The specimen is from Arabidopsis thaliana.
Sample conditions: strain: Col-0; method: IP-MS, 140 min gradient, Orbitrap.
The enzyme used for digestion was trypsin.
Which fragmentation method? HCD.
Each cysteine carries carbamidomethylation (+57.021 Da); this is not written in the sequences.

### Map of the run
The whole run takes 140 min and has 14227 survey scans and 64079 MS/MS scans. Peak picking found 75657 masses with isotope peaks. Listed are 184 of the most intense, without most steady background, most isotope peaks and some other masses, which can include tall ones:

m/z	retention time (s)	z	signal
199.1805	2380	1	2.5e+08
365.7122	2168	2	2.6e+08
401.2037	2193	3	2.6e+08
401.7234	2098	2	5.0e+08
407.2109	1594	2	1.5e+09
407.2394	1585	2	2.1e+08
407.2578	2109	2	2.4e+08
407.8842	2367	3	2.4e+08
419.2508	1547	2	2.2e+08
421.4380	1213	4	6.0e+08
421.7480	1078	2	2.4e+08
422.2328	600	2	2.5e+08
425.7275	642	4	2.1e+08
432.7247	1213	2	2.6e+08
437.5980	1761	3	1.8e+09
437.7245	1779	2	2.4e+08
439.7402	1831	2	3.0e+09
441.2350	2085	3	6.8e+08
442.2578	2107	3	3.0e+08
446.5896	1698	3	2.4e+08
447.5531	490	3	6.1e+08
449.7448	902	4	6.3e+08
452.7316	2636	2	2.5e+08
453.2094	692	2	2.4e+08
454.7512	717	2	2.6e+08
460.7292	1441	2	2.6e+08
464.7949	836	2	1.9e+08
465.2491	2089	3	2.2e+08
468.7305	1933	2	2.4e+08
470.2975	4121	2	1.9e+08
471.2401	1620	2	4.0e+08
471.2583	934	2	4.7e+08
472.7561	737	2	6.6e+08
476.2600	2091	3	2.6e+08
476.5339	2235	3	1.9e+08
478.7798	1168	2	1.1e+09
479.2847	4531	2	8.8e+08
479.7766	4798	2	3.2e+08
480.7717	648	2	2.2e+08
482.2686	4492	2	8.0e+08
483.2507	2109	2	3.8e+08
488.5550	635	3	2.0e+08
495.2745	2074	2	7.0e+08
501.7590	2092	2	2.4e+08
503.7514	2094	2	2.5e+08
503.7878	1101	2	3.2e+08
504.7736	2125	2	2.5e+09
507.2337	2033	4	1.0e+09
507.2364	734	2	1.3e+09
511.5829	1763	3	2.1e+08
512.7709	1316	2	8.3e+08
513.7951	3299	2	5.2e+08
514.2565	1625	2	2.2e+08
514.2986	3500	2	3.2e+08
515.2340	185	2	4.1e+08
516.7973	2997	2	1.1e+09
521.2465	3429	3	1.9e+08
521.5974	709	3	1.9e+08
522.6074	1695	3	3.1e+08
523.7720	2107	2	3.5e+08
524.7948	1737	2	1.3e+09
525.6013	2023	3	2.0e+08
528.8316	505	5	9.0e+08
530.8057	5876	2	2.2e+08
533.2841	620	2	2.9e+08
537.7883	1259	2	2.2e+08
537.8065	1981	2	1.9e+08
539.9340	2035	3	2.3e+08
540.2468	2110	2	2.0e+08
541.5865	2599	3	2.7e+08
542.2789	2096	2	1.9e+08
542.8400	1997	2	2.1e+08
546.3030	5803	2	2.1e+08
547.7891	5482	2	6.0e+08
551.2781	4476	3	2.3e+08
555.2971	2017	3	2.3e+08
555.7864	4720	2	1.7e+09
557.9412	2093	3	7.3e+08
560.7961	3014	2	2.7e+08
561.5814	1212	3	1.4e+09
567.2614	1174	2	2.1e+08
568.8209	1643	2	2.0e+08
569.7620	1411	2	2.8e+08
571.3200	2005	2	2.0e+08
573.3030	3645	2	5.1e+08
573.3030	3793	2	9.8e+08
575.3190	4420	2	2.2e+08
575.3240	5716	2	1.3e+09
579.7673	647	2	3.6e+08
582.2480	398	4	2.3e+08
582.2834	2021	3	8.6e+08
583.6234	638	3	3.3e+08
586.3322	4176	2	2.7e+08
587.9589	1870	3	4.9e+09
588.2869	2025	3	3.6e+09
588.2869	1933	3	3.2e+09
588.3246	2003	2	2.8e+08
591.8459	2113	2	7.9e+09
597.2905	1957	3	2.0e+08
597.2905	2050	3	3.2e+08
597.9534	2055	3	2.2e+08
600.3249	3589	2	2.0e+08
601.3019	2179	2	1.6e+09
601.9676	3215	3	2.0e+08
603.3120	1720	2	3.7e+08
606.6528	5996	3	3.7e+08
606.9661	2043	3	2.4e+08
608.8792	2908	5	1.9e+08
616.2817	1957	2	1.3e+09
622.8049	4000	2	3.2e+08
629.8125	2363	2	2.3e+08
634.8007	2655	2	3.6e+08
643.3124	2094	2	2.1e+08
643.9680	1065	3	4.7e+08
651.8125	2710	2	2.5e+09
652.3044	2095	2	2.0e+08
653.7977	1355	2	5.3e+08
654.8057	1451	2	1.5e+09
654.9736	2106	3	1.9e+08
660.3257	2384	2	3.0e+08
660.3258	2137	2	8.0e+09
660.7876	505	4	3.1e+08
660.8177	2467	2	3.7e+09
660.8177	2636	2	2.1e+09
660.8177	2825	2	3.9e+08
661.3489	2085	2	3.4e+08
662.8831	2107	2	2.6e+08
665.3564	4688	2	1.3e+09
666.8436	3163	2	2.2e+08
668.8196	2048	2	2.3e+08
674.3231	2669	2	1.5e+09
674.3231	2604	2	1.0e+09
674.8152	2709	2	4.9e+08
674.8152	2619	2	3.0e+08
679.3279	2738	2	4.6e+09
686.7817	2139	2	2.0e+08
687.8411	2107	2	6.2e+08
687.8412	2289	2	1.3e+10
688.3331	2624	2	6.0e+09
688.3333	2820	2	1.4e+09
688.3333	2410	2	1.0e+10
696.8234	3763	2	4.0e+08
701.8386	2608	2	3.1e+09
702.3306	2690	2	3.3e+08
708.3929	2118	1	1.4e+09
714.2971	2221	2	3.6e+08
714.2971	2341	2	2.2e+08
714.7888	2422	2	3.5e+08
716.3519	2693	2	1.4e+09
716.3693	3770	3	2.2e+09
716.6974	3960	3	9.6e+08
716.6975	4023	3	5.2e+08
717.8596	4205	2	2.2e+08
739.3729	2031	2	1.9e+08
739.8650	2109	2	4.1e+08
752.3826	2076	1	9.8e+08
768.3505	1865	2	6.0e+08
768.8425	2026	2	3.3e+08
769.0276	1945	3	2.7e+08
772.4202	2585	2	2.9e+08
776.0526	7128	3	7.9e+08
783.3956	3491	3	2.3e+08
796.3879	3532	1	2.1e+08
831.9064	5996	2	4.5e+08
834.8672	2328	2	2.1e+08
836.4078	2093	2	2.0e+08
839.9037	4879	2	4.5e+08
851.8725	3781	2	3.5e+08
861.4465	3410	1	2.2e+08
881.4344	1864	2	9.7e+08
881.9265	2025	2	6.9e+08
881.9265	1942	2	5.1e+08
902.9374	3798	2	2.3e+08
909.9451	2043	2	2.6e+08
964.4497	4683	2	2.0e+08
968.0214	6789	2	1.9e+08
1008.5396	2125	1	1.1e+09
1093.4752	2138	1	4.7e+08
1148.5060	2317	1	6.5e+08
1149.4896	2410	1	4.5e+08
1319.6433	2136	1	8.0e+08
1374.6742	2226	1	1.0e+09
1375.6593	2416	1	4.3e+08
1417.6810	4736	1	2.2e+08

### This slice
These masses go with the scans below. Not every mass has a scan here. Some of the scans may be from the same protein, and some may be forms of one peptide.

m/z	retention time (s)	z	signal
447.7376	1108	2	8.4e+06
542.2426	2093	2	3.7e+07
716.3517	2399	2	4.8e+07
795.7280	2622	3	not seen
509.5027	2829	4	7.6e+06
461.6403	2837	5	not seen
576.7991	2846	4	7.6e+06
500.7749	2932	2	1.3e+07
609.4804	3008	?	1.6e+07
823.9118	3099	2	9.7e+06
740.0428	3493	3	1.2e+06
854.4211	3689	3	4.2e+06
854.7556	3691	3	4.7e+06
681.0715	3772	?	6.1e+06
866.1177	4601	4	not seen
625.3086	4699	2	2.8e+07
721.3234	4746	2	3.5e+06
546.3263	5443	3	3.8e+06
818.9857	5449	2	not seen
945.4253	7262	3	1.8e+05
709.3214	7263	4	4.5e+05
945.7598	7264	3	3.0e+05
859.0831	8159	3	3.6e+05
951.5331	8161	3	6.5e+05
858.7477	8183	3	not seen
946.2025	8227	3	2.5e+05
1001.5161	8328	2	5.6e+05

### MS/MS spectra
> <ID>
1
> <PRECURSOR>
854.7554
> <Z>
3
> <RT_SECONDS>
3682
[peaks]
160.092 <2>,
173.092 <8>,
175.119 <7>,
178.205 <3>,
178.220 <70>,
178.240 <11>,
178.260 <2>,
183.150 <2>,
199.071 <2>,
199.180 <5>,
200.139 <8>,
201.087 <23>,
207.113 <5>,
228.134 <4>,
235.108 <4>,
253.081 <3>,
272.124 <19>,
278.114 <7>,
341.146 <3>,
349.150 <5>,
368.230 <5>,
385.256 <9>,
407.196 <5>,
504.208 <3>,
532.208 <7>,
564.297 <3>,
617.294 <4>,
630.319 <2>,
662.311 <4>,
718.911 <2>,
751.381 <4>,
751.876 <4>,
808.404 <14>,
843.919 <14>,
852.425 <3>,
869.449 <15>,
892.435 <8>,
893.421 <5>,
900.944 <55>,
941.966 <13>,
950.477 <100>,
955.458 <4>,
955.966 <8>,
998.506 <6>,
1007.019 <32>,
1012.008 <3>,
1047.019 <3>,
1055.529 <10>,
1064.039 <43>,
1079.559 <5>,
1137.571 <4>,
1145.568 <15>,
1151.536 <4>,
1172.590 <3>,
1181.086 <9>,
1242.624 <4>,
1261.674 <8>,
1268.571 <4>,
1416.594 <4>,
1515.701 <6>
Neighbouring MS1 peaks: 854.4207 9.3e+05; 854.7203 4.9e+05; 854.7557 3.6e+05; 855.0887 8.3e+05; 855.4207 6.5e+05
Match: AEAYNIVNANNQYARPSNGEPLR via the M+1 peak (confidence 0.99)
Source protein: DNA-directed RNA polymerase I subunit 1 (NRPA1, Q9SVY0)
What each peak is:
y17^2+	950.477
y16^2+	900.944
y19^2+	1064.039
y18^2+	1007.019
b2	201.087
b3	272.124
y8	869.449
y20^2+	1145.568
y15^2+	843.919
y14^2+	808.404
y17-NH3^2+	941.966
y19-NH3^2+	1055.529
y21^2+	1181.086
y3	385.256
a2	173.092
y16-NH3^2+	892.435
internal-NI-CO	200.139
y1	175.119
internal-YN	278.114
b5-NH3	532.208
y18-NH3^2+	998.506
internal-AYN	349.150
internal-AY-CO	207.113
y10-NH3	1079.559
y3-NH3	368.230
y11-NH3	1242.624
internal-NI	228.134
b6	662.311
internal-AY	235.108
y13^2+ isotope	751.876
y13^2+	751.381
y8-NH3	852.425

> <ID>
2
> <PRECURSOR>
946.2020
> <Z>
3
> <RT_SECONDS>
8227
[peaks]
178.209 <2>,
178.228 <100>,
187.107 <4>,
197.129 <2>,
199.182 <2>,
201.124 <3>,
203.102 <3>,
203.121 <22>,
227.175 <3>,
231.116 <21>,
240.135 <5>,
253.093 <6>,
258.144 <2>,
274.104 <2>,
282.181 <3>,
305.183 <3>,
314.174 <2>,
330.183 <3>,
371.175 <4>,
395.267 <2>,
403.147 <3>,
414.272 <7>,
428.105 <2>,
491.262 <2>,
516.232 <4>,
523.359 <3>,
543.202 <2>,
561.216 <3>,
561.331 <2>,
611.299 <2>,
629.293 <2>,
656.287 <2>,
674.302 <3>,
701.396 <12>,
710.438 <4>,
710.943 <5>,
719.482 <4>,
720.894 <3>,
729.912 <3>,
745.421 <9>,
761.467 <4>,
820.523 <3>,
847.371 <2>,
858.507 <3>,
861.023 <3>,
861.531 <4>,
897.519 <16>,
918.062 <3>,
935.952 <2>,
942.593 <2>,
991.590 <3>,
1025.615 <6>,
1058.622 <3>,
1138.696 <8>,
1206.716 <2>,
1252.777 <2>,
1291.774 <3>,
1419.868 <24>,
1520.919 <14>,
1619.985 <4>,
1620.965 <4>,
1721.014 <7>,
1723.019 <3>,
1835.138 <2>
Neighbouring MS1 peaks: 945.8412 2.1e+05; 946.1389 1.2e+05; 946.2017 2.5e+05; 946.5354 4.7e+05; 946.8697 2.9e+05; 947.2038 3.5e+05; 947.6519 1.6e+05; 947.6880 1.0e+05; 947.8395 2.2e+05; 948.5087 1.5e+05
Match: VMVSASDAELLTVTPAILKPVPLWTGK (confidence 0.90)
Source protein: DNA-directed RNA polymerase I subunit 1 (NRPA1, Q9SVY0)
What each peak is:
y13	1419.868
a2	203.121
b2	231.116
y8	897.519
y14	1520.919
y6	701.396
y10	1138.696
y16	1721.014
y9	1025.615
y13^2+ isotope	710.943
internal-VSA-H2O	240.135
y15	1619.985
y16^2+ isotope	861.531
y2-NH3	187.107
y13^2+	710.438
y16^2+	861.023
b3	330.183
internal-SDAE	403.147
y3	305.183
internal-PAILK	523.359
internal-PAI	282.181
y4	491.262
internal-VSA	258.144
internal-ASD	274.104
y10-NH3^2+	561.331
internal-PAIL	395.267

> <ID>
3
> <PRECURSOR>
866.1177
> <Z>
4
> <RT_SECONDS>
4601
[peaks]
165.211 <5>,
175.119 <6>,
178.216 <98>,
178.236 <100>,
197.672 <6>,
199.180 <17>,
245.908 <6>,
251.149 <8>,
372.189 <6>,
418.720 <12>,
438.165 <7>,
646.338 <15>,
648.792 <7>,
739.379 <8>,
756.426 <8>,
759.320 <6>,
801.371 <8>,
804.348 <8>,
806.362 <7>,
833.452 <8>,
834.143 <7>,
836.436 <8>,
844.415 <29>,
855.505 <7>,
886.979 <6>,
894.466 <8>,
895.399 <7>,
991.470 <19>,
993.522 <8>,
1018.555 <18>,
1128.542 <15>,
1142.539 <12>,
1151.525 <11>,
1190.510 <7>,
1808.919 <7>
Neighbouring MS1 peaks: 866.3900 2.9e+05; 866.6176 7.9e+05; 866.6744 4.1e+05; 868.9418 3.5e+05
Match: LHYANCSTYNADFDGDEM[Oxidation]NVHFPQDEISR (confidence 0.90)
Source protein: DNA-directed RNA polymerase I subunit 1 (NRPA1, Q9SVY0)
What each peak is:
y7	844.415
y8	991.470
y9	1128.542
b2	251.149
y15^2+	895.399
y1	175.119
b6	759.320

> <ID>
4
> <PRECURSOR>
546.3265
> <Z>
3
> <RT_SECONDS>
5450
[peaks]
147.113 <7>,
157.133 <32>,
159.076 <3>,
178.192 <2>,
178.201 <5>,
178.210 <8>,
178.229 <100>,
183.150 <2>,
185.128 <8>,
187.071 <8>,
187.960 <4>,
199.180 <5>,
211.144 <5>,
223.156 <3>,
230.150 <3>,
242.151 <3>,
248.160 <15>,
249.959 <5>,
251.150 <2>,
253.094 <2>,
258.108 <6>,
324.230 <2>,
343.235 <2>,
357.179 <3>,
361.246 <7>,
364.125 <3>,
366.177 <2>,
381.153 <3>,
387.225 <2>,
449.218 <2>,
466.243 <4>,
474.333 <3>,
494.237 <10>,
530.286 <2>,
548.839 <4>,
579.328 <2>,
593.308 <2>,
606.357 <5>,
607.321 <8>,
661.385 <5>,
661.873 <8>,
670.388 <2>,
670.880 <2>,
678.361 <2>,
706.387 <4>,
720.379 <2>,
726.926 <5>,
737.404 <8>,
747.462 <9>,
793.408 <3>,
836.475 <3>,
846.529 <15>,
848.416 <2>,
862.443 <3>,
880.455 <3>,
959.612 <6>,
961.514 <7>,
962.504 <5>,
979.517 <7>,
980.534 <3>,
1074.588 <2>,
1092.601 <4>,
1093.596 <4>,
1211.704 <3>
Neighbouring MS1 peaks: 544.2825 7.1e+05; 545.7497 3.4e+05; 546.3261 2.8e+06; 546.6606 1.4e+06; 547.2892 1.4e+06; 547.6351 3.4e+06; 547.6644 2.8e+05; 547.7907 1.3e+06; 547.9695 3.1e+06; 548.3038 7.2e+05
Match: ALIQDHIVSSVLLTK (confidence 0.99)
Source protein: DNA-directed RNA polymerase I subunit 1 (NRPA1, Q9SVY0)
What each peak is:
a2	157.133
y2	248.160
y8	846.529
internal-IQDH	494.237
y7	747.462
b2	185.128
y12-NH3^2+	661.873
y3	361.246
y1	147.113
y9	959.612
y13^2+	726.926
y11^2+	606.357
y12-H2O^2+	661.385
y10^2+	548.839
y11	1211.704
internal-QDH	381.153
y4	474.333
y2-H2O	230.150
b7-H2O^2+	387.225
y12^2+	670.388
b6	678.361
internal-DHI	366.177
y3-H2O	343.235
Looks chimeric with: DAAVMAFLQK, charge 2, m/z 547.29; its peaks: b2 187.071, b3 258.108, b4 357.179, y6 737.404, y7 836.475

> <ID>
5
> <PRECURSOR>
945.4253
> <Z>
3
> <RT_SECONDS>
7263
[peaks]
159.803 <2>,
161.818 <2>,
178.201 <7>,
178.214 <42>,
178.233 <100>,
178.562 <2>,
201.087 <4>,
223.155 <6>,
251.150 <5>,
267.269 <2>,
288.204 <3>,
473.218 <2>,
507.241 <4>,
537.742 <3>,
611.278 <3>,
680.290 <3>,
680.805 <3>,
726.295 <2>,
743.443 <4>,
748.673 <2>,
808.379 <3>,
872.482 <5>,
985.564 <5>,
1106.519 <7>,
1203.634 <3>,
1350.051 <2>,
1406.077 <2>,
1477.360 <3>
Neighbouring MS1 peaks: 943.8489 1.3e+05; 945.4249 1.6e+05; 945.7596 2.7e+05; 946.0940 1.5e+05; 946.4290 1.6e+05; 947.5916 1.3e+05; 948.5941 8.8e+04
Match: HLWQNEHEFCSFIGDLWQSGSEK (confidence 0.90)
Source protein: DNA-directed RNA polymerase I subunit 1 (NRPA1, Q9SVY0)
What each peak is:
y10	1106.519
a2	223.155
b2	251.150
y5	507.241
b8^2+	537.742
b9^2+	611.278
b6	808.379
b11-NH3^2+	726.295
b7^2+	473.218

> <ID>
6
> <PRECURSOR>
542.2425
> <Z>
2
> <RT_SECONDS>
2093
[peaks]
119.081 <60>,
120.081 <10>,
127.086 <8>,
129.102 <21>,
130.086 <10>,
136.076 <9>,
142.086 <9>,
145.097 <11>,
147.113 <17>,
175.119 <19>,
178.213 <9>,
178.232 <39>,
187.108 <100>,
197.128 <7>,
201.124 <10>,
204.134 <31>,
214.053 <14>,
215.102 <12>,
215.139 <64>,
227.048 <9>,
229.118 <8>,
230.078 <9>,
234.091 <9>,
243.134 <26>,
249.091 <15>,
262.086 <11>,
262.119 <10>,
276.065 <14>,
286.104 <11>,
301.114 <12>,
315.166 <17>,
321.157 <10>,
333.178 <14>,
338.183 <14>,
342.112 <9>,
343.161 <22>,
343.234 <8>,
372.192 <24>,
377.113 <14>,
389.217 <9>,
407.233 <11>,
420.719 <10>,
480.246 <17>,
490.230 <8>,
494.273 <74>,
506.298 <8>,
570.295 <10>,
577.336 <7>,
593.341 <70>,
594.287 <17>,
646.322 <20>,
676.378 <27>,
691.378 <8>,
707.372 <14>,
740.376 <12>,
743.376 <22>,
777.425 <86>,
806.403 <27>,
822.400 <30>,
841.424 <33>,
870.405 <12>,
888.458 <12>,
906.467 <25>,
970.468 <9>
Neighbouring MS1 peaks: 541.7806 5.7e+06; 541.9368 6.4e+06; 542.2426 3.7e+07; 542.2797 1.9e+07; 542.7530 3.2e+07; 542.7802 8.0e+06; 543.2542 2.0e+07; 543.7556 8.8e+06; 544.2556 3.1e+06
Match: TCDINFEGK (confidence 0.99)
Source protein: DNA-directed RNA polymerase I subunit 1 (NRPA1, Q9SVY0)
What each peak is:
y2-NH3	187.108
y2	204.134
y7	822.400
internal-DIN	343.161
y1-H2O	129.102
y3-H2O	315.166
y5	594.287
y1	147.113
y4	480.246
b3	377.113
y3	333.178
y6	707.372
b2	262.086
Imm-F	120.081
y1-NH3	130.086
a2	234.091
internal-DINF	490.230
Looks chimeric with: LETM[Oxidation]VGVYR, charge 2, m/z 542.28; its peaks: y1 175.119, b2 243.134, y2 338.183, y4 494.273, y5 593.341, y6 740.376, y7 841.424, y8 970.468

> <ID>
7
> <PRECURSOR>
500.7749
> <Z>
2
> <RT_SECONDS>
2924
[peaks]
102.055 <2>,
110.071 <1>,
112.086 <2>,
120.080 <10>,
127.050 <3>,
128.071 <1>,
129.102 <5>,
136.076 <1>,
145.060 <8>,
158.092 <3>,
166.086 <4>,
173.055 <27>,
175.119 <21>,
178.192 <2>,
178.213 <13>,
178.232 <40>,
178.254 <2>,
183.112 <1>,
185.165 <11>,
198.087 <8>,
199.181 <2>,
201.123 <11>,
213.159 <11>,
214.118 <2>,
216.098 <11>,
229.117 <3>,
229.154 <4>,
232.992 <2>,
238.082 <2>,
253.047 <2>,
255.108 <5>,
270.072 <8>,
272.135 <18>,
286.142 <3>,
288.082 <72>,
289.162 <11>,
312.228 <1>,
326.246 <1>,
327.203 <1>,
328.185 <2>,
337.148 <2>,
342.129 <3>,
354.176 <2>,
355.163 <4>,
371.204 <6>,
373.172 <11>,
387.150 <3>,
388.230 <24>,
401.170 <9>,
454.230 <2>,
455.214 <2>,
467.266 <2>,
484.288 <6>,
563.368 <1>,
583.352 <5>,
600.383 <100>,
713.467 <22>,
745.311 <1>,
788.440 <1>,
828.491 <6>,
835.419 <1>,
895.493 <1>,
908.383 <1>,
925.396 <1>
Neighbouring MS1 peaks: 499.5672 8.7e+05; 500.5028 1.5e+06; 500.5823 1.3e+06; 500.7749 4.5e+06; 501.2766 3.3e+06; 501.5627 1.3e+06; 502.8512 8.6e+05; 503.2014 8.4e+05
Match: DGDIVLVNR (confidence 0.99)
Source protein: DNA-directed RNA polymerase I subunit 1 (NRPA1, Q9SVY0)
What each peak is:
y5	600.383
b3	288.082
b2	173.055
y3	388.230
y6	713.467
y1	175.119
y2-NH3	272.135
a4	373.172
internal-IV	213.159
internal-IV-CO	185.165
internal-DI-CO	201.123
y2	289.162
b4	401.170
b3-H2O	270.072
a2	145.060
y3-NH3	371.204
y7	828.491
y4-NH3	484.288
y5-NH3	583.352
internal-GDI	286.142
y1-NH3	158.092
internal-DI	229.117
internal-DIV	328.185
Imm-R-NH3	112.086
internal-VN	214.118
internal-IVL	326.246
internal-VLV	312.228
internal-LVN	327.203

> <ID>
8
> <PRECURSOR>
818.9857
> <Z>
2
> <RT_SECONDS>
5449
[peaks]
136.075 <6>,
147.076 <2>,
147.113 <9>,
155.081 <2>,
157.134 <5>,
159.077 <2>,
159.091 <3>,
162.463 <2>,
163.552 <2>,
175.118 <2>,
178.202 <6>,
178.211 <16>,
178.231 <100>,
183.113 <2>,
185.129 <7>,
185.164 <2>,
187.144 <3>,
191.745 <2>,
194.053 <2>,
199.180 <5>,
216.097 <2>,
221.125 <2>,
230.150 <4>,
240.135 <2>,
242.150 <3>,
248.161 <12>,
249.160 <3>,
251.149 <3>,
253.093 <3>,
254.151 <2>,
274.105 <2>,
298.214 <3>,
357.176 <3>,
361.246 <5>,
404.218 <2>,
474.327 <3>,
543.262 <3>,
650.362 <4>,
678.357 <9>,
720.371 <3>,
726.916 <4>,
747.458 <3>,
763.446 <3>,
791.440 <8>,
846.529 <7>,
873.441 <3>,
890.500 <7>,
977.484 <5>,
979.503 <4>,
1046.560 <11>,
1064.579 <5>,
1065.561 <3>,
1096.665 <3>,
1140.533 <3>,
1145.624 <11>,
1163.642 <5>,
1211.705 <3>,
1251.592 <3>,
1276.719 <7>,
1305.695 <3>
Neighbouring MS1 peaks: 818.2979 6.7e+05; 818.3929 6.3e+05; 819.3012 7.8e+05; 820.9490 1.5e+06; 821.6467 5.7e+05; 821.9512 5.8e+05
Same neutral mass as scan 4, in a different charge state and at about the same time. Shared peaks include scan 4's y1, y2, y3, y4, y7, y8, y11 and y13^2+.
Match: ALIQDHIVSSVLLTK (confidence 0.99)
Source protein: DNA-directed RNA polymerase I subunit 1 (NRPA1, Q9SVY0)
What each peak is:
y2	248.161
b10-H2O	1046.560
b11-H2O	1145.624
b6	678.357
y1	147.113
b7	791.440
b12	1276.719
b2	185.129
y8	846.529
b8	890.500
b11	1163.642
y3	361.246
a2	157.134
b10	1064.579
y2-H2O	230.150
a6	650.362
y13^2+	726.916
y10	1096.665
internal-IQD	357.176
y4	474.327
a7	763.446
y11	1211.705
b3	298.214
y7	747.458

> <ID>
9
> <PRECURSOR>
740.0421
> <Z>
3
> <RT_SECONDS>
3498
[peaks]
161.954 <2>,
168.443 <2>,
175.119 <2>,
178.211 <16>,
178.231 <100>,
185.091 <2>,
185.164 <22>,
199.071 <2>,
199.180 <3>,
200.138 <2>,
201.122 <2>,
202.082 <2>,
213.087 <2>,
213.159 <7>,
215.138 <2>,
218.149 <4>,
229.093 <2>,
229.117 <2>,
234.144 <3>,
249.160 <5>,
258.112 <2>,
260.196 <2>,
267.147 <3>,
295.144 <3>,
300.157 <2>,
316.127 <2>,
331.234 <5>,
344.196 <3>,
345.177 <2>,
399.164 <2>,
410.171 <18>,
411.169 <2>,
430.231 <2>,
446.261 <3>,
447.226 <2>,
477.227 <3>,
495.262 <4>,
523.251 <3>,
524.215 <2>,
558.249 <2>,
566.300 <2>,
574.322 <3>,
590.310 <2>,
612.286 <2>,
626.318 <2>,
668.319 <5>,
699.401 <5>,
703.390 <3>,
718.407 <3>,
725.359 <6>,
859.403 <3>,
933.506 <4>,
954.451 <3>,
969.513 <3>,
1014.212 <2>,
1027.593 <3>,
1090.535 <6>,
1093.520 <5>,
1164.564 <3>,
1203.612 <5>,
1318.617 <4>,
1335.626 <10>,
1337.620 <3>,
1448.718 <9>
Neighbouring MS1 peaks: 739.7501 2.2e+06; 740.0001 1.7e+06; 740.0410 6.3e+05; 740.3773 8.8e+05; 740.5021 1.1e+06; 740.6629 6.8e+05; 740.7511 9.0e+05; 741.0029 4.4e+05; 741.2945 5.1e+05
Match: VIESNNILGNACTNKLDQSK (confidence 0.99)
Source protein: DNA-directed RNA polymerase I subunit 1 (NRPA1, Q9SVY0)
What each peak is:
a2	185.164
y12	1335.626
y13	1448.718
b2	213.159
y12^2+	668.319
y9	1093.520
y8	933.506
y12-NH3	1318.617
y6	718.407
y10	1164.564
y4	477.227
y3-H2O	344.196
y2	234.144
y3-NH3	345.177
y5	590.310
internal-SNN	316.127

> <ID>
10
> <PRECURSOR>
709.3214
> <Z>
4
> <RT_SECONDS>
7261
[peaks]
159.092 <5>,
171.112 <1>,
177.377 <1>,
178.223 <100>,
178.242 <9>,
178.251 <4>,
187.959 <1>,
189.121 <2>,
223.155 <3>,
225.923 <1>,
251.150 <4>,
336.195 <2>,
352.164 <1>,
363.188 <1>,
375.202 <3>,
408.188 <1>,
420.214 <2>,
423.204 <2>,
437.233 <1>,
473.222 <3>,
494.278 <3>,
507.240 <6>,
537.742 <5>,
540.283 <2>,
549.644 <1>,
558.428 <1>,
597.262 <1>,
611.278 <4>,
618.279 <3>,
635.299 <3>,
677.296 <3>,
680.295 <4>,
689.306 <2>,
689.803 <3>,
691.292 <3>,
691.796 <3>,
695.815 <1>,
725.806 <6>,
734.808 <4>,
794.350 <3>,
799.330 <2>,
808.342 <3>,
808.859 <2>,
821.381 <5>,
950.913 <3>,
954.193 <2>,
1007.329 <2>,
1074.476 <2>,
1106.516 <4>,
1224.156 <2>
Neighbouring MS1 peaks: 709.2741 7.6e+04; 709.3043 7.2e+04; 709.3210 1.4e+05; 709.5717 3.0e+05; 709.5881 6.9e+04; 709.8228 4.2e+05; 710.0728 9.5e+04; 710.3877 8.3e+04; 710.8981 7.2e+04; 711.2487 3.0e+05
The same neutral mass as scan 5, in a different charge state and at about the same time. Recurring here: scan 5's b2, b7^2+, b8^2+, b9^2+, y5 and y10.
Match: HLWQNEHEFCSFIGDLWQSGSEK (confidence 0.99)
Source protein: DNA-directed RNA polymerase I subunit 1 (NRPA1, Q9SVY0)
What each peak is:
b11-H2O^2+	725.806
y5	507.240
y7	821.381
b8^2+	537.742
Imm-W	159.092
b9^2+	611.278
b11^2+	734.808
b2	251.150
y10	1106.516
y6-NH3	618.279
y6	635.299
a2	223.155
b12^2+	808.342
b10^2+ isotope	691.796
b7^2+	473.222
b10^2+	691.292
b15^2+	950.913
b12-H2O^2+	799.330
b8	1074.476
y4	420.214
b3	437.233
y3	363.188

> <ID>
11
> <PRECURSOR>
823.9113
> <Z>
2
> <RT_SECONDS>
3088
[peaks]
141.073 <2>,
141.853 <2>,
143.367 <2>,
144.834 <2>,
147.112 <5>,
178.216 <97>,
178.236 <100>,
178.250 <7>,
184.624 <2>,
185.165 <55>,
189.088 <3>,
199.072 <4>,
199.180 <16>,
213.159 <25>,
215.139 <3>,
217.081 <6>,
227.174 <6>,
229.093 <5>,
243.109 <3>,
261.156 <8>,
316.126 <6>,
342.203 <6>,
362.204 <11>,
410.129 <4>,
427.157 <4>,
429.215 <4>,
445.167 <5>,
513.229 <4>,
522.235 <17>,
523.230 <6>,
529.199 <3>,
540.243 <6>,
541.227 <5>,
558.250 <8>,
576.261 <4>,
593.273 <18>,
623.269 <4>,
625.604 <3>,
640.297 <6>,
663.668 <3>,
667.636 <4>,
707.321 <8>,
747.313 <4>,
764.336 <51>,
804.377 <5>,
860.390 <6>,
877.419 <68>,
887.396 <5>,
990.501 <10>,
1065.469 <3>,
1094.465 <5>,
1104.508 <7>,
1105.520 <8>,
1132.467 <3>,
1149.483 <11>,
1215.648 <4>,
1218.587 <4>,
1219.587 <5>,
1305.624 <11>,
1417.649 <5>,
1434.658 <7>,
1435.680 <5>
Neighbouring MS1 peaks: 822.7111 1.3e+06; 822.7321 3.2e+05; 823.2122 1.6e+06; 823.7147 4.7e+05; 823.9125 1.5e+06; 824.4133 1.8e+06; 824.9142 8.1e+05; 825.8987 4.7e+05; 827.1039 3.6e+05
Relative to scan 9, the neutral mass is about 571.30 Da lighter. Shared peaks include that scan's b2. Moved by the same mass: that scan's y6 to 147.112 (y1 here), y8 to 362.204 (y3 here), y9 to 522.235 (y4 here), y10 to 593.273 (y5 here), y12 to 764.336 (y7 here).
Match: VIESNNILGNACTNK (confidence 0.99)
Source protein: DNA-directed RNA polymerase I subunit 1 (NRPA1, Q9SVY0)
What each peak is:
y8	877.419
a2	185.165
y7	764.336
b2	213.159
y5	593.273
y4	522.235
internal-IL-CO	199.180
y12	1305.624
y3	362.204
y9	990.501
y2	261.156
y6	707.321
y13	1434.658
internal-SNN	316.126
b3	342.203
b6-NH3	640.297
internal-IL	227.174
y8-NH3	860.390
internal-ES	217.081
internal-ESNN	445.167
y13-NH3	1417.649
y1	147.112
internal-NN	229.093
y11 isotope	1219.587
internal-ES-H2O	199.072
y11	1218.587
y7-NH3	747.313
internal-ES-CO	189.088
internal-GNA	243.109

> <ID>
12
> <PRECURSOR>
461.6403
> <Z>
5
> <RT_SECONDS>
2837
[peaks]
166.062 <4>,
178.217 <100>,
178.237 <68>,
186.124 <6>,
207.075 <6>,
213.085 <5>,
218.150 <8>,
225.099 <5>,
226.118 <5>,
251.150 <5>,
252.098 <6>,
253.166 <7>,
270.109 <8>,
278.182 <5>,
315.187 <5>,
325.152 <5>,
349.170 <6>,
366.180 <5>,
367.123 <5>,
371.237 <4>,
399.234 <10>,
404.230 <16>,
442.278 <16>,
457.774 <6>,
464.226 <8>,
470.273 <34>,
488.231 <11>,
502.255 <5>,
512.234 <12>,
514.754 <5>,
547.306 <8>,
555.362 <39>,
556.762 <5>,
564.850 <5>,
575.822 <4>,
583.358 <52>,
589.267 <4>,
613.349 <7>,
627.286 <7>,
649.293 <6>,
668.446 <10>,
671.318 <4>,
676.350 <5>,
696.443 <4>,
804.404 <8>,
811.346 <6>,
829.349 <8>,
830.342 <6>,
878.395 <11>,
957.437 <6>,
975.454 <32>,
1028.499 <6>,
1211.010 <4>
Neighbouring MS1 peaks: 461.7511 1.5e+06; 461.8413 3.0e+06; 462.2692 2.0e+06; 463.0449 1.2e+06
Match: LREAIINGPDIHPGATHYSDK (confidence 0.99)
Source protein: DNA-directed RNA polymerase I subunit 1 (NRPA1, Q9SVY0)
What each peak is:
b5	583.358
a5	555.362
b4	470.273
y9	975.454
a4	442.278
y4	512.234
y8	878.395
y9^2+	488.231
b3	399.234
a6	668.446
internal-GPD	270.109
internal-PGATH	464.226
internal-PGATHY	627.286
b2-NH3	253.166
y3	349.170
y5	649.293
y9-H2O	957.437
y10^2+	556.762
internal-DIH	366.180
y5^2+	325.152
internal-PGA	226.118
b6	696.443
a3	371.237
Looks chimeric with: AGKFPTLVSHQESLEAK, charge 4, m/z 461.25; its peaks: y2 218.150, b4 404.230, y5 547.306, y6 676.350, y9 1028.499

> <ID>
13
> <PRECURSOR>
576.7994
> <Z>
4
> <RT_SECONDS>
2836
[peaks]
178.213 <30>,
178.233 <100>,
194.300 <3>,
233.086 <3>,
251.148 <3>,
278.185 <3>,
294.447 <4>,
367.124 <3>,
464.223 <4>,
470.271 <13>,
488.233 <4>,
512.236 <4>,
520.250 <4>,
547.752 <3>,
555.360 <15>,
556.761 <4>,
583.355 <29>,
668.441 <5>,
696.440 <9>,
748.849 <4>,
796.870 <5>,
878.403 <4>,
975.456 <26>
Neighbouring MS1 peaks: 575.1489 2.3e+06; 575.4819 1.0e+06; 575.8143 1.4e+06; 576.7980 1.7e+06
The same neutral mass as scan 12, in a different charge state and at about the same time. The peaks in common include scan 12's b4, b5, b6, y4, y8, y9, y9^2+ and y10^2+.
Match: LREAIINGPDIHPGATHYSDK (confidence 0.90)
Source protein: DNA-directed RNA polymerase I subunit 1 (NRPA1, Q9SVY0)
What each peak is:
b5	583.355
y9	975.456
a5	555.360
b4	470.271
b6	696.440
y4	512.236
y10^2+	556.761
y9^2+	488.233
internal-PGATH	464.223
y8	878.403
y10-H2O^2+	547.752

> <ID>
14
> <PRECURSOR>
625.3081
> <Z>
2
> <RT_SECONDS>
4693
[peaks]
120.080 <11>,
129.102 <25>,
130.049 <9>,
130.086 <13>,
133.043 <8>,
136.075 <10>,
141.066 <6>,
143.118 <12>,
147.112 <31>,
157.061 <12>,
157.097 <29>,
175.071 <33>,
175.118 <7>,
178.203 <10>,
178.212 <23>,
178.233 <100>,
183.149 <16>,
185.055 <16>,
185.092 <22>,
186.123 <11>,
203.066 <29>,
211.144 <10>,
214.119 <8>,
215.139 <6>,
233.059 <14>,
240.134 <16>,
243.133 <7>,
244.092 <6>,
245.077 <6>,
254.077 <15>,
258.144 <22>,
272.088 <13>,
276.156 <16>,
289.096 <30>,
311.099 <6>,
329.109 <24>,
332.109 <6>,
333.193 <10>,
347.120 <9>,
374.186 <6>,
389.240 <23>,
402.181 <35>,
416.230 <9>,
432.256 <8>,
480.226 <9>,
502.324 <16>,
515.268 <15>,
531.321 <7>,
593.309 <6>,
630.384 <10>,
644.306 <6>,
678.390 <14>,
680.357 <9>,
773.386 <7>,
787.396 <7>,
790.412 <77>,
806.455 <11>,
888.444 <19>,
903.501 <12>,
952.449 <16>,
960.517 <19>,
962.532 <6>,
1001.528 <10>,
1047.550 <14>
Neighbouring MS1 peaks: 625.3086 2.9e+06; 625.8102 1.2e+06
Match: DSSGICQLLEK (confidence 0.99)
Source protein: DNA-directed RNA polymerase I subunit 1 (NRPA1, Q9SVY0)
What each peak is:
y6	790.412
internal-ICQ	402.181
a2	175.071
y1	147.112
b2	203.066
y1-H2O	129.102
b4-H2O	329.109
y3	389.240
y2-H2O	258.144
y8	960.517
b2-H2O	185.055
y4	502.324
y2	276.156
y9-H2O^2+	515.268
y9	1047.550
y1-NH3	130.086
b3-H2O	272.088
y7	903.501
y5	630.384
b4	347.120
Imm-C(cam)	133.043
y6-NH3	773.386

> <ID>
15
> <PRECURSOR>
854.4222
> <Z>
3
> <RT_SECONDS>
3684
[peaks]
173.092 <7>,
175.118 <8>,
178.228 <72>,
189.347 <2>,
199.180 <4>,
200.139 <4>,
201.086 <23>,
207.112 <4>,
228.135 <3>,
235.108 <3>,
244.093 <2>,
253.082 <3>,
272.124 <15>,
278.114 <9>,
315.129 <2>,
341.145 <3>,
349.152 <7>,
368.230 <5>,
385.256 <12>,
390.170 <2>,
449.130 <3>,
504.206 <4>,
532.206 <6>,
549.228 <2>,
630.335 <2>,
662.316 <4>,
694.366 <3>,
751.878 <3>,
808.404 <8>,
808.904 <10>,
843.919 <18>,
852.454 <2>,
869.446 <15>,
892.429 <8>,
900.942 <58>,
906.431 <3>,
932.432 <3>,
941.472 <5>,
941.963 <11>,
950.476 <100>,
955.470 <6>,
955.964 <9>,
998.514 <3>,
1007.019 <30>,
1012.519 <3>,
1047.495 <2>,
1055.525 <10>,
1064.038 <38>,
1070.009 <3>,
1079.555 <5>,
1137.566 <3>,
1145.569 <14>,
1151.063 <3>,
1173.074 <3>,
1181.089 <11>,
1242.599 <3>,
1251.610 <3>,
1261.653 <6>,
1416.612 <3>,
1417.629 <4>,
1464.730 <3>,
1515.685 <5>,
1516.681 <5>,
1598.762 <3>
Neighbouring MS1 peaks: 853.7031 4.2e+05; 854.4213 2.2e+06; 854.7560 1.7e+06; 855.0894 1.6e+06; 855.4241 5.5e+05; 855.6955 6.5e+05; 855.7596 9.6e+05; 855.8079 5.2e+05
Match: AEAYNIVNANNQYARPSNGEPLR (confidence 0.99)
Source protein: DNA-directed RNA polymerase I subunit 1 (NRPA1, Q9SVY0)
What each peak is:
y17^2+	950.476
y16^2+	900.942
y19^2+	1064.038
y18^2+	1007.019
b2	201.086
y15^2+	843.919
b3	272.124
y8	869.446
y20^2+	1145.569
y3	385.256
y21^2+	1181.089
y17-NH3^2+	941.963
y19-NH3^2+	1055.525
y14^2+ isotope	808.904
internal-YN	278.114
y14^2+	808.404
y16-NH3^2+	892.429
y1	175.118
a2	173.092
internal-AYN	349.152
b5-NH3	532.206
y10-NH3	1079.555
y17-H2O^2+	941.472
y3-NH3	368.230
internal-NI-CO	200.139
internal-AY-CO	207.112
b6	662.316
internal-AY	235.108
internal-NI	228.135
y12^2+	694.366
y14-NH3	1598.762
y18-NH3^2+	998.514
y11^2+	630.335
b5	549.228

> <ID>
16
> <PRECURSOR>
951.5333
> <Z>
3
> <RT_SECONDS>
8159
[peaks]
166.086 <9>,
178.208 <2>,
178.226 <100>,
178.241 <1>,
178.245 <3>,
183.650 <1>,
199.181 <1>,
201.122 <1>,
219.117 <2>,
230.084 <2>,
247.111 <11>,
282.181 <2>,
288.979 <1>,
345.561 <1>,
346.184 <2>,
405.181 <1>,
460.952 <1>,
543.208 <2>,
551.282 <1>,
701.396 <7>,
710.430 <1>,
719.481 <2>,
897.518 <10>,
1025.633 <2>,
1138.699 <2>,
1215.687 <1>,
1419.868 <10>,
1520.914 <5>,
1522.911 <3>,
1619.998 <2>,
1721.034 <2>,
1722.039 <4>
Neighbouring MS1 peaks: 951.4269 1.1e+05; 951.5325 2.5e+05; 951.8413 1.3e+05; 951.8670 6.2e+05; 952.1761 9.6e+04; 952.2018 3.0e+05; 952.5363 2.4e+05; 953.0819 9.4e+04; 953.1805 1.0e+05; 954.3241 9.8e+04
Compared with scan 2, the neutral mass is about 15.99 Da heavier. The peaks in common include scan 2's y6, y8, y10, y13, y13^2+, y14, y15 and y16. Moved by the same mass: scan 2's b2 to 247.111, b3 to 346.184.
Match: VM[Oxidation]VSASDAELLTVTPAILKPVPLWTGK (confidence 0.90)
Source protein: DNA-directed RNA polymerase I subunit 1 (NRPA1, Q9SVY0)
What each peak is:
b2	247.111
y13	1419.868
y8	897.518
y6	701.396
y14	1520.914
y10	1138.699
b3	346.184
b3-CH4SO	282.181
a2	219.117
y15	1619.998
y16	1721.034
y13^2+	710.430
internal-M[Oxidation]VSA	405.181

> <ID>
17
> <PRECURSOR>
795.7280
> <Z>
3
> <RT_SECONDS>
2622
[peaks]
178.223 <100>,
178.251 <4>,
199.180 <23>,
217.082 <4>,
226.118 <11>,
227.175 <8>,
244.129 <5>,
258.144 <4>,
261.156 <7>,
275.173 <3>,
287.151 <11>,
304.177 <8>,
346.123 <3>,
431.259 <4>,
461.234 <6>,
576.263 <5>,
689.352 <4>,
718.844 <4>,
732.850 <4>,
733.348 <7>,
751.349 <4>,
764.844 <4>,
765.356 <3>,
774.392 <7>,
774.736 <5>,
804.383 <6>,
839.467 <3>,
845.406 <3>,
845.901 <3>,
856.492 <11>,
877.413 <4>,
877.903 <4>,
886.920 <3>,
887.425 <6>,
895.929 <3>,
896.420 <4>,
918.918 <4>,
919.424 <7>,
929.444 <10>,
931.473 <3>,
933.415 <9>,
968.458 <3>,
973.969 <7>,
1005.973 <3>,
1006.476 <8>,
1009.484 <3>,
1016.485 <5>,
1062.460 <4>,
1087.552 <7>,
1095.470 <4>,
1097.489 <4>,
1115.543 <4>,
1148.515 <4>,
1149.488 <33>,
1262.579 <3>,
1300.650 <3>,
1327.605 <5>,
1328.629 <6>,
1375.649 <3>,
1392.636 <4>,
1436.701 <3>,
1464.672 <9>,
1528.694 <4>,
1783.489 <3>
Match: FRPPTTGGDSVM[Oxidation]EHPQTVGLNK via the M+1 peak (confidence 0.90)
Source protein: DNA-directed RNA polymerase I subunit 1 (NRPA1, Q9SVY0)
What each peak is:
y8	856.492
b2-NH3	287.151
b9	929.444
b2	304.177
b19^2+ isotope	1006.476
b17-NH3^2+	919.424
a11	1087.552
y2	261.156
y2-NH3	244.129
b10	1016.485
internal-TVG	258.144
y4	431.259
b16^2+	877.413
b14	1528.694
b14^2+	764.844
b17-H2O^2+	918.918
b11	1115.543
b18-H2O^2+	968.458
b19^2+	1005.973
b12	1262.579
y8-NH3	839.467

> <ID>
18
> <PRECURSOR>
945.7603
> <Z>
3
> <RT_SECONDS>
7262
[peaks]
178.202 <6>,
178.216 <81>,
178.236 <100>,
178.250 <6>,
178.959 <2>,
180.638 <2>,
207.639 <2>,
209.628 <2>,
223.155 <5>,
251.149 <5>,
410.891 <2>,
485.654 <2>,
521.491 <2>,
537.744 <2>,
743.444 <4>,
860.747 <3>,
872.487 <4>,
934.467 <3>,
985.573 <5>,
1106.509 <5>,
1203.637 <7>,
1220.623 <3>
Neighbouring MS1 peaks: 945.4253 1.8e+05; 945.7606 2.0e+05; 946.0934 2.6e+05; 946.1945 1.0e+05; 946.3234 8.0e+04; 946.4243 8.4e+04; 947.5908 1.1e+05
Match: HLWQNEHEFCSFIGDLWQSGSEK via the M+1 peak (confidence 0.60)
Source protein: DNA-directed RNA polymerase I subunit 1 (NRPA1, Q9SVY0), if the peptide is right
What each peak is:
y10	1106.509
a2	223.155
b2	251.149
y8	934.467
b8^2+	537.744

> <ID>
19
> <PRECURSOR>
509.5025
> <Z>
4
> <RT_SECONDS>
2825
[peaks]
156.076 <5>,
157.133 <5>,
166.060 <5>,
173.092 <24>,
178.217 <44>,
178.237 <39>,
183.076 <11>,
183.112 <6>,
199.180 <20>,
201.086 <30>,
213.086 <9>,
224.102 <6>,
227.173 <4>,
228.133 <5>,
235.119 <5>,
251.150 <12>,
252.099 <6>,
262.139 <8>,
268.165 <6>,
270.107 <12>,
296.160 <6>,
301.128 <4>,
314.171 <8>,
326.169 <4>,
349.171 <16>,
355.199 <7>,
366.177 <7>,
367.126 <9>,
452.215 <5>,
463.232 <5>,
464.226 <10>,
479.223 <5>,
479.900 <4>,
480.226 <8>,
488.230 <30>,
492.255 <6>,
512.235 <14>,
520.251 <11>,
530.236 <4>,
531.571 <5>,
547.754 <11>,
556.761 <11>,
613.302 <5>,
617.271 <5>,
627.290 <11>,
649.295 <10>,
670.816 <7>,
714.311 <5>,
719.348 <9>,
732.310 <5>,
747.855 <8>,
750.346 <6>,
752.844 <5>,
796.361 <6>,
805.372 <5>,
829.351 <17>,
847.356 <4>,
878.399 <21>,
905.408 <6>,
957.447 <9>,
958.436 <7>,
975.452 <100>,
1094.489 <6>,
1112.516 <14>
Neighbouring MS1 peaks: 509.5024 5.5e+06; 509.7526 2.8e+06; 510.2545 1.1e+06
Compared with scan 12, this peptide measures about 269.18 Da lighter. Shared peaks include that scan's y3, y4, y5, y8, y9, y9^2+ and y10^2+. Shifted by that mass: that scan's b4 to 201.086 (b2 here), b5 to 314.171 (b3 here).
Match: EAIINGPDIHPGATHYSDK (confidence 0.99)
Source protein: DNA-directed RNA polymerase I subunit 1 (NRPA1, Q9SVY0)
What each peak is:
y9	975.452
y9^2+	488.230
b2	201.086
a2	173.092
y8	878.399
internal-II-CO	199.180
y3	349.171
y4	512.235
y10	1112.516
internal-IH	251.150
internal-GPD	270.107
internal-PGATHY	627.290
y10-H2O^2+	547.754
y10^2+	556.761
b2-H2O	183.076
internal-PGATH	464.226
y5	649.295
y9-H2O	957.447
y13^2+	719.348
internal-PD	213.086
b3	314.171
y14^2+	747.855
y2	262.139
y12^2+	670.816
y9-NH3	958.436
internal-DIH	366.177
y15-NH3^2+	796.361
y10-H2O	1094.489
b3-H2O	296.160
y6	750.346
y9-H2O^2+	479.223
internal-HP	235.119
y11^2+	613.302
internal-IN	228.133
internal-PDIH	463.232
y13^3+	479.900
internal-II	227.173
internal-PDI	326.169
internal-HY	301.128

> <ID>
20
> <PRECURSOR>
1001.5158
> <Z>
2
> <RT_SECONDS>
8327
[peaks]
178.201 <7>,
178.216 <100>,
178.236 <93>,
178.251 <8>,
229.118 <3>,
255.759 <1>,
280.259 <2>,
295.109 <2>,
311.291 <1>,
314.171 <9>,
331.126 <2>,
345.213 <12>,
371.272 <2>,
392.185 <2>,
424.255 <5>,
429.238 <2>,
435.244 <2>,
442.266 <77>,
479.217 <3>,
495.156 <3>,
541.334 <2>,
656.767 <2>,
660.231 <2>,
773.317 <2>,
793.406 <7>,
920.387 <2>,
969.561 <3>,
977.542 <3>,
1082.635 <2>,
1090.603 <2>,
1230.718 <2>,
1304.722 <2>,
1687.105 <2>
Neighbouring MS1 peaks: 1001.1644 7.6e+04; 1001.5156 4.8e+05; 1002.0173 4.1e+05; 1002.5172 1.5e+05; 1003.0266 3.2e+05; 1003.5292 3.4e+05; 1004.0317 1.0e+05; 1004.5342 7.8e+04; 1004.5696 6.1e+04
Match: IDYSM[Oxidation]FFLESVLVPPTK (confidence 0.99)
Source protein: DNA-directed RNA polymerase I subunit 1 (NRPA1, Q9SVY0)
What each peak is:
y4	442.266
y3	345.213
y4-H2O	424.255
y9	969.561
b2	229.118
b4	479.217
b6	773.317
y5	541.334
b7	920.387
b3	392.185

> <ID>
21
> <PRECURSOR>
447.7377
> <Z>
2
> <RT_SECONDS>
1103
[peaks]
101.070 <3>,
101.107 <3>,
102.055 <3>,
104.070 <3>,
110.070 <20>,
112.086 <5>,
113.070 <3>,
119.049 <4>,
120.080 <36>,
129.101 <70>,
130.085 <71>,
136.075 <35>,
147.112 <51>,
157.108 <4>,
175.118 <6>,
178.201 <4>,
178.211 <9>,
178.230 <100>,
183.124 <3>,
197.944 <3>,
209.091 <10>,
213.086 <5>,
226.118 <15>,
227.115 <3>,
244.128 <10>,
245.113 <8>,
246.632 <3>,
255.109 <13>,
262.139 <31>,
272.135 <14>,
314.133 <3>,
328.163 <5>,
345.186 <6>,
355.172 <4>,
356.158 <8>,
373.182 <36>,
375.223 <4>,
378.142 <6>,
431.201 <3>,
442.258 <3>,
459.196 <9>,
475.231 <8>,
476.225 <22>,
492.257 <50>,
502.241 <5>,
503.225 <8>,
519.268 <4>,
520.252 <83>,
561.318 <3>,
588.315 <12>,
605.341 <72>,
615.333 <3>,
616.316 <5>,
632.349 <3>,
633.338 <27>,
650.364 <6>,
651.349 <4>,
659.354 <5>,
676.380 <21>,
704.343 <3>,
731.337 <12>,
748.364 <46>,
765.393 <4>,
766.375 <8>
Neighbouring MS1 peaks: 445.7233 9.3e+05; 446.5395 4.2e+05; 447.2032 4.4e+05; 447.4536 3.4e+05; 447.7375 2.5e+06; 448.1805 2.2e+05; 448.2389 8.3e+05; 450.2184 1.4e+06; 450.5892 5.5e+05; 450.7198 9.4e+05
Match: RDTFLDK (confidence 0.99)
Source protein: DNA-directed RNA polymerase I subunit 1 (NRPA1, Q9SVY0)
What each peak is:
b4	520.252
a5	605.341
y1-NH3	130.085
y1-H2O	129.101
y1	147.112
a4	492.257
b6	748.364
b3	373.182
Imm-F	120.080
y2	262.139
b5	633.338
b2	272.135
b2-NH3	255.109
b6-NH3	731.337
y2-H2O	244.128
b4-NH3	503.225
y2-NH3	245.113
b3-NH3	356.158
a3	345.186
b4-H2O	502.241
Imm-R-NH3	112.086
b5-NH3	616.316
y3	375.223
b3-H2O	355.172
b5-H2O	615.333
Imm-K	101.107

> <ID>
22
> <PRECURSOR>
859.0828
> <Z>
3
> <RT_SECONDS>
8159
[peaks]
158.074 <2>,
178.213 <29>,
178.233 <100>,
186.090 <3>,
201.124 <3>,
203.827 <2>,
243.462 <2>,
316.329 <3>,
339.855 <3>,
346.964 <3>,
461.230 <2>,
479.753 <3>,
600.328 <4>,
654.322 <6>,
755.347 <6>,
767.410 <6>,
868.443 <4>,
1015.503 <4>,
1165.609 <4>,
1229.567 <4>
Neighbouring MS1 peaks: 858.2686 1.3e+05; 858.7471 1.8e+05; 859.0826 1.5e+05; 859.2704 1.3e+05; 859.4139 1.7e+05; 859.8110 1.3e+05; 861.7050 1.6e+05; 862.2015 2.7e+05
Match: DHFNQLLFSSGVTDM[Oxidation]VLSTFSGR via the M+1 peak (confidence 0.90)
Source protein: DNA-directed RNA polymerase I subunit 1 (NRPA1, Q9SVY0)
What each peak is:
y6	654.322
b6	755.347
y7	767.410
b7	868.443
b8	1015.503
y11	1229.567

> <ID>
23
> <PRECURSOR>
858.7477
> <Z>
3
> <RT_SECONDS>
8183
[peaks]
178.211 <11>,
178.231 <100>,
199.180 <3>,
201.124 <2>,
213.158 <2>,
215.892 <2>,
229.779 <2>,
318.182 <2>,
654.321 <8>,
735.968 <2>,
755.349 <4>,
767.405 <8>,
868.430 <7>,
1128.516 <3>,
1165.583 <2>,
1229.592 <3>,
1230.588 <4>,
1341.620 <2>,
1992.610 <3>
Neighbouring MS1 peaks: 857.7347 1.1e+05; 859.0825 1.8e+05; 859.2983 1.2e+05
Match: DHFNQLLFSSGVTDM[Oxidation]VLSTFSGR (confidence 0.90)
Source protein: DNA-directed RNA polymerase I subunit 1 (NRPA1, Q9SVY0)
What each peak is:
y7	767.405
y6	654.321
b7	868.430
b6	755.349
y11 isotope	1230.588
y11	1229.592
y11-CH4SO	1165.583

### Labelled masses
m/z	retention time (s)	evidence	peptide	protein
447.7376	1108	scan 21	RDTFLDK	NRPA1
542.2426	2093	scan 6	TCDINFEGK	NRPA1
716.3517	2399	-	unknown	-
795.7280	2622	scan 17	FRPPTTGGDSVM[Oxidation]EHPQTVGLNK via the M+1 peak	NRPA1
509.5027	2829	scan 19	EAIINGPDIHPGATHYSDK	NRPA1
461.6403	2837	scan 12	LREAIINGPDIHPGATHYSDK	NRPA1
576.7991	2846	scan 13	LREAIINGPDIHPGATHYSDK	NRPA1
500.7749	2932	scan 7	DGDIVLVNR	NRPA1
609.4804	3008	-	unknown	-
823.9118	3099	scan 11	VIESNNILGNACTNK	NRPA1
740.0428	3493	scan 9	VIESNNILGNACTNKLDQSK	NRPA1
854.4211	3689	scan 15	AEAYNIVNANNQYARPSNGEPLR	NRPA1
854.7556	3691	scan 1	AEAYNIVNANNQYARPSNGEPLR via the M+1 peak	NRPA1
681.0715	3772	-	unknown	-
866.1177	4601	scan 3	LHYANCSTYNADFDGDEM[Oxidation]NVHFPQDEISR	NRPA1
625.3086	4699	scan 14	DSSGICQLLEK	NRPA1
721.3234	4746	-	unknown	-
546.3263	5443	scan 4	ALIQDHIVSSVLLTK	NRPA1
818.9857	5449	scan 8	ALIQDHIVSSVLLTK	NRPA1
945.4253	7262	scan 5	HLWQNEHEFCSFIGDLWQSGSEK	NRPA1
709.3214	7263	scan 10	HLWQNEHEFCSFIGDLWQSGSEK	NRPA1
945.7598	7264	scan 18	HLWQNEHEFCSFIGDLWQSGSEK via the M+1 peak (uncertain)	NRPA1, if the peptide is right
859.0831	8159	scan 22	DHFNQLLFSSGVTDM[Oxidation]VLSTFSGR via the M+1 peak	NRPA1
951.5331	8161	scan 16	VM[Oxidation]VSASDAELLTVTPAILKPVPLWTGK	NRPA1
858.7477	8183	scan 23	DHFNQLLFSSGVTDM[Oxidation]VLSTFSGR	NRPA1
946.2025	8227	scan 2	VMVSASDAELLTVTPAILKPVPLWTGK	NRPA1
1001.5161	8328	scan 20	IDYSM[Oxidation]FFLESVLVPPTK	NRPA1

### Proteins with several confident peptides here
- Scans 1, 2, 3, 4, 5, 6, 7, 8, 9, 10, 11, 12, 13, 14, 15, 16, 17, 19, 20, 21, 22 and 23: 16 peptides of DNA-directed RNA polymerase I subunit 1 (NRPA1, Q9SVY0). These scans cover residues 313-394, 422-432, 489-509, 542-550, 558-566, 591-687 and 692-718 of its 1670 residues. Scan 18 may belong here too.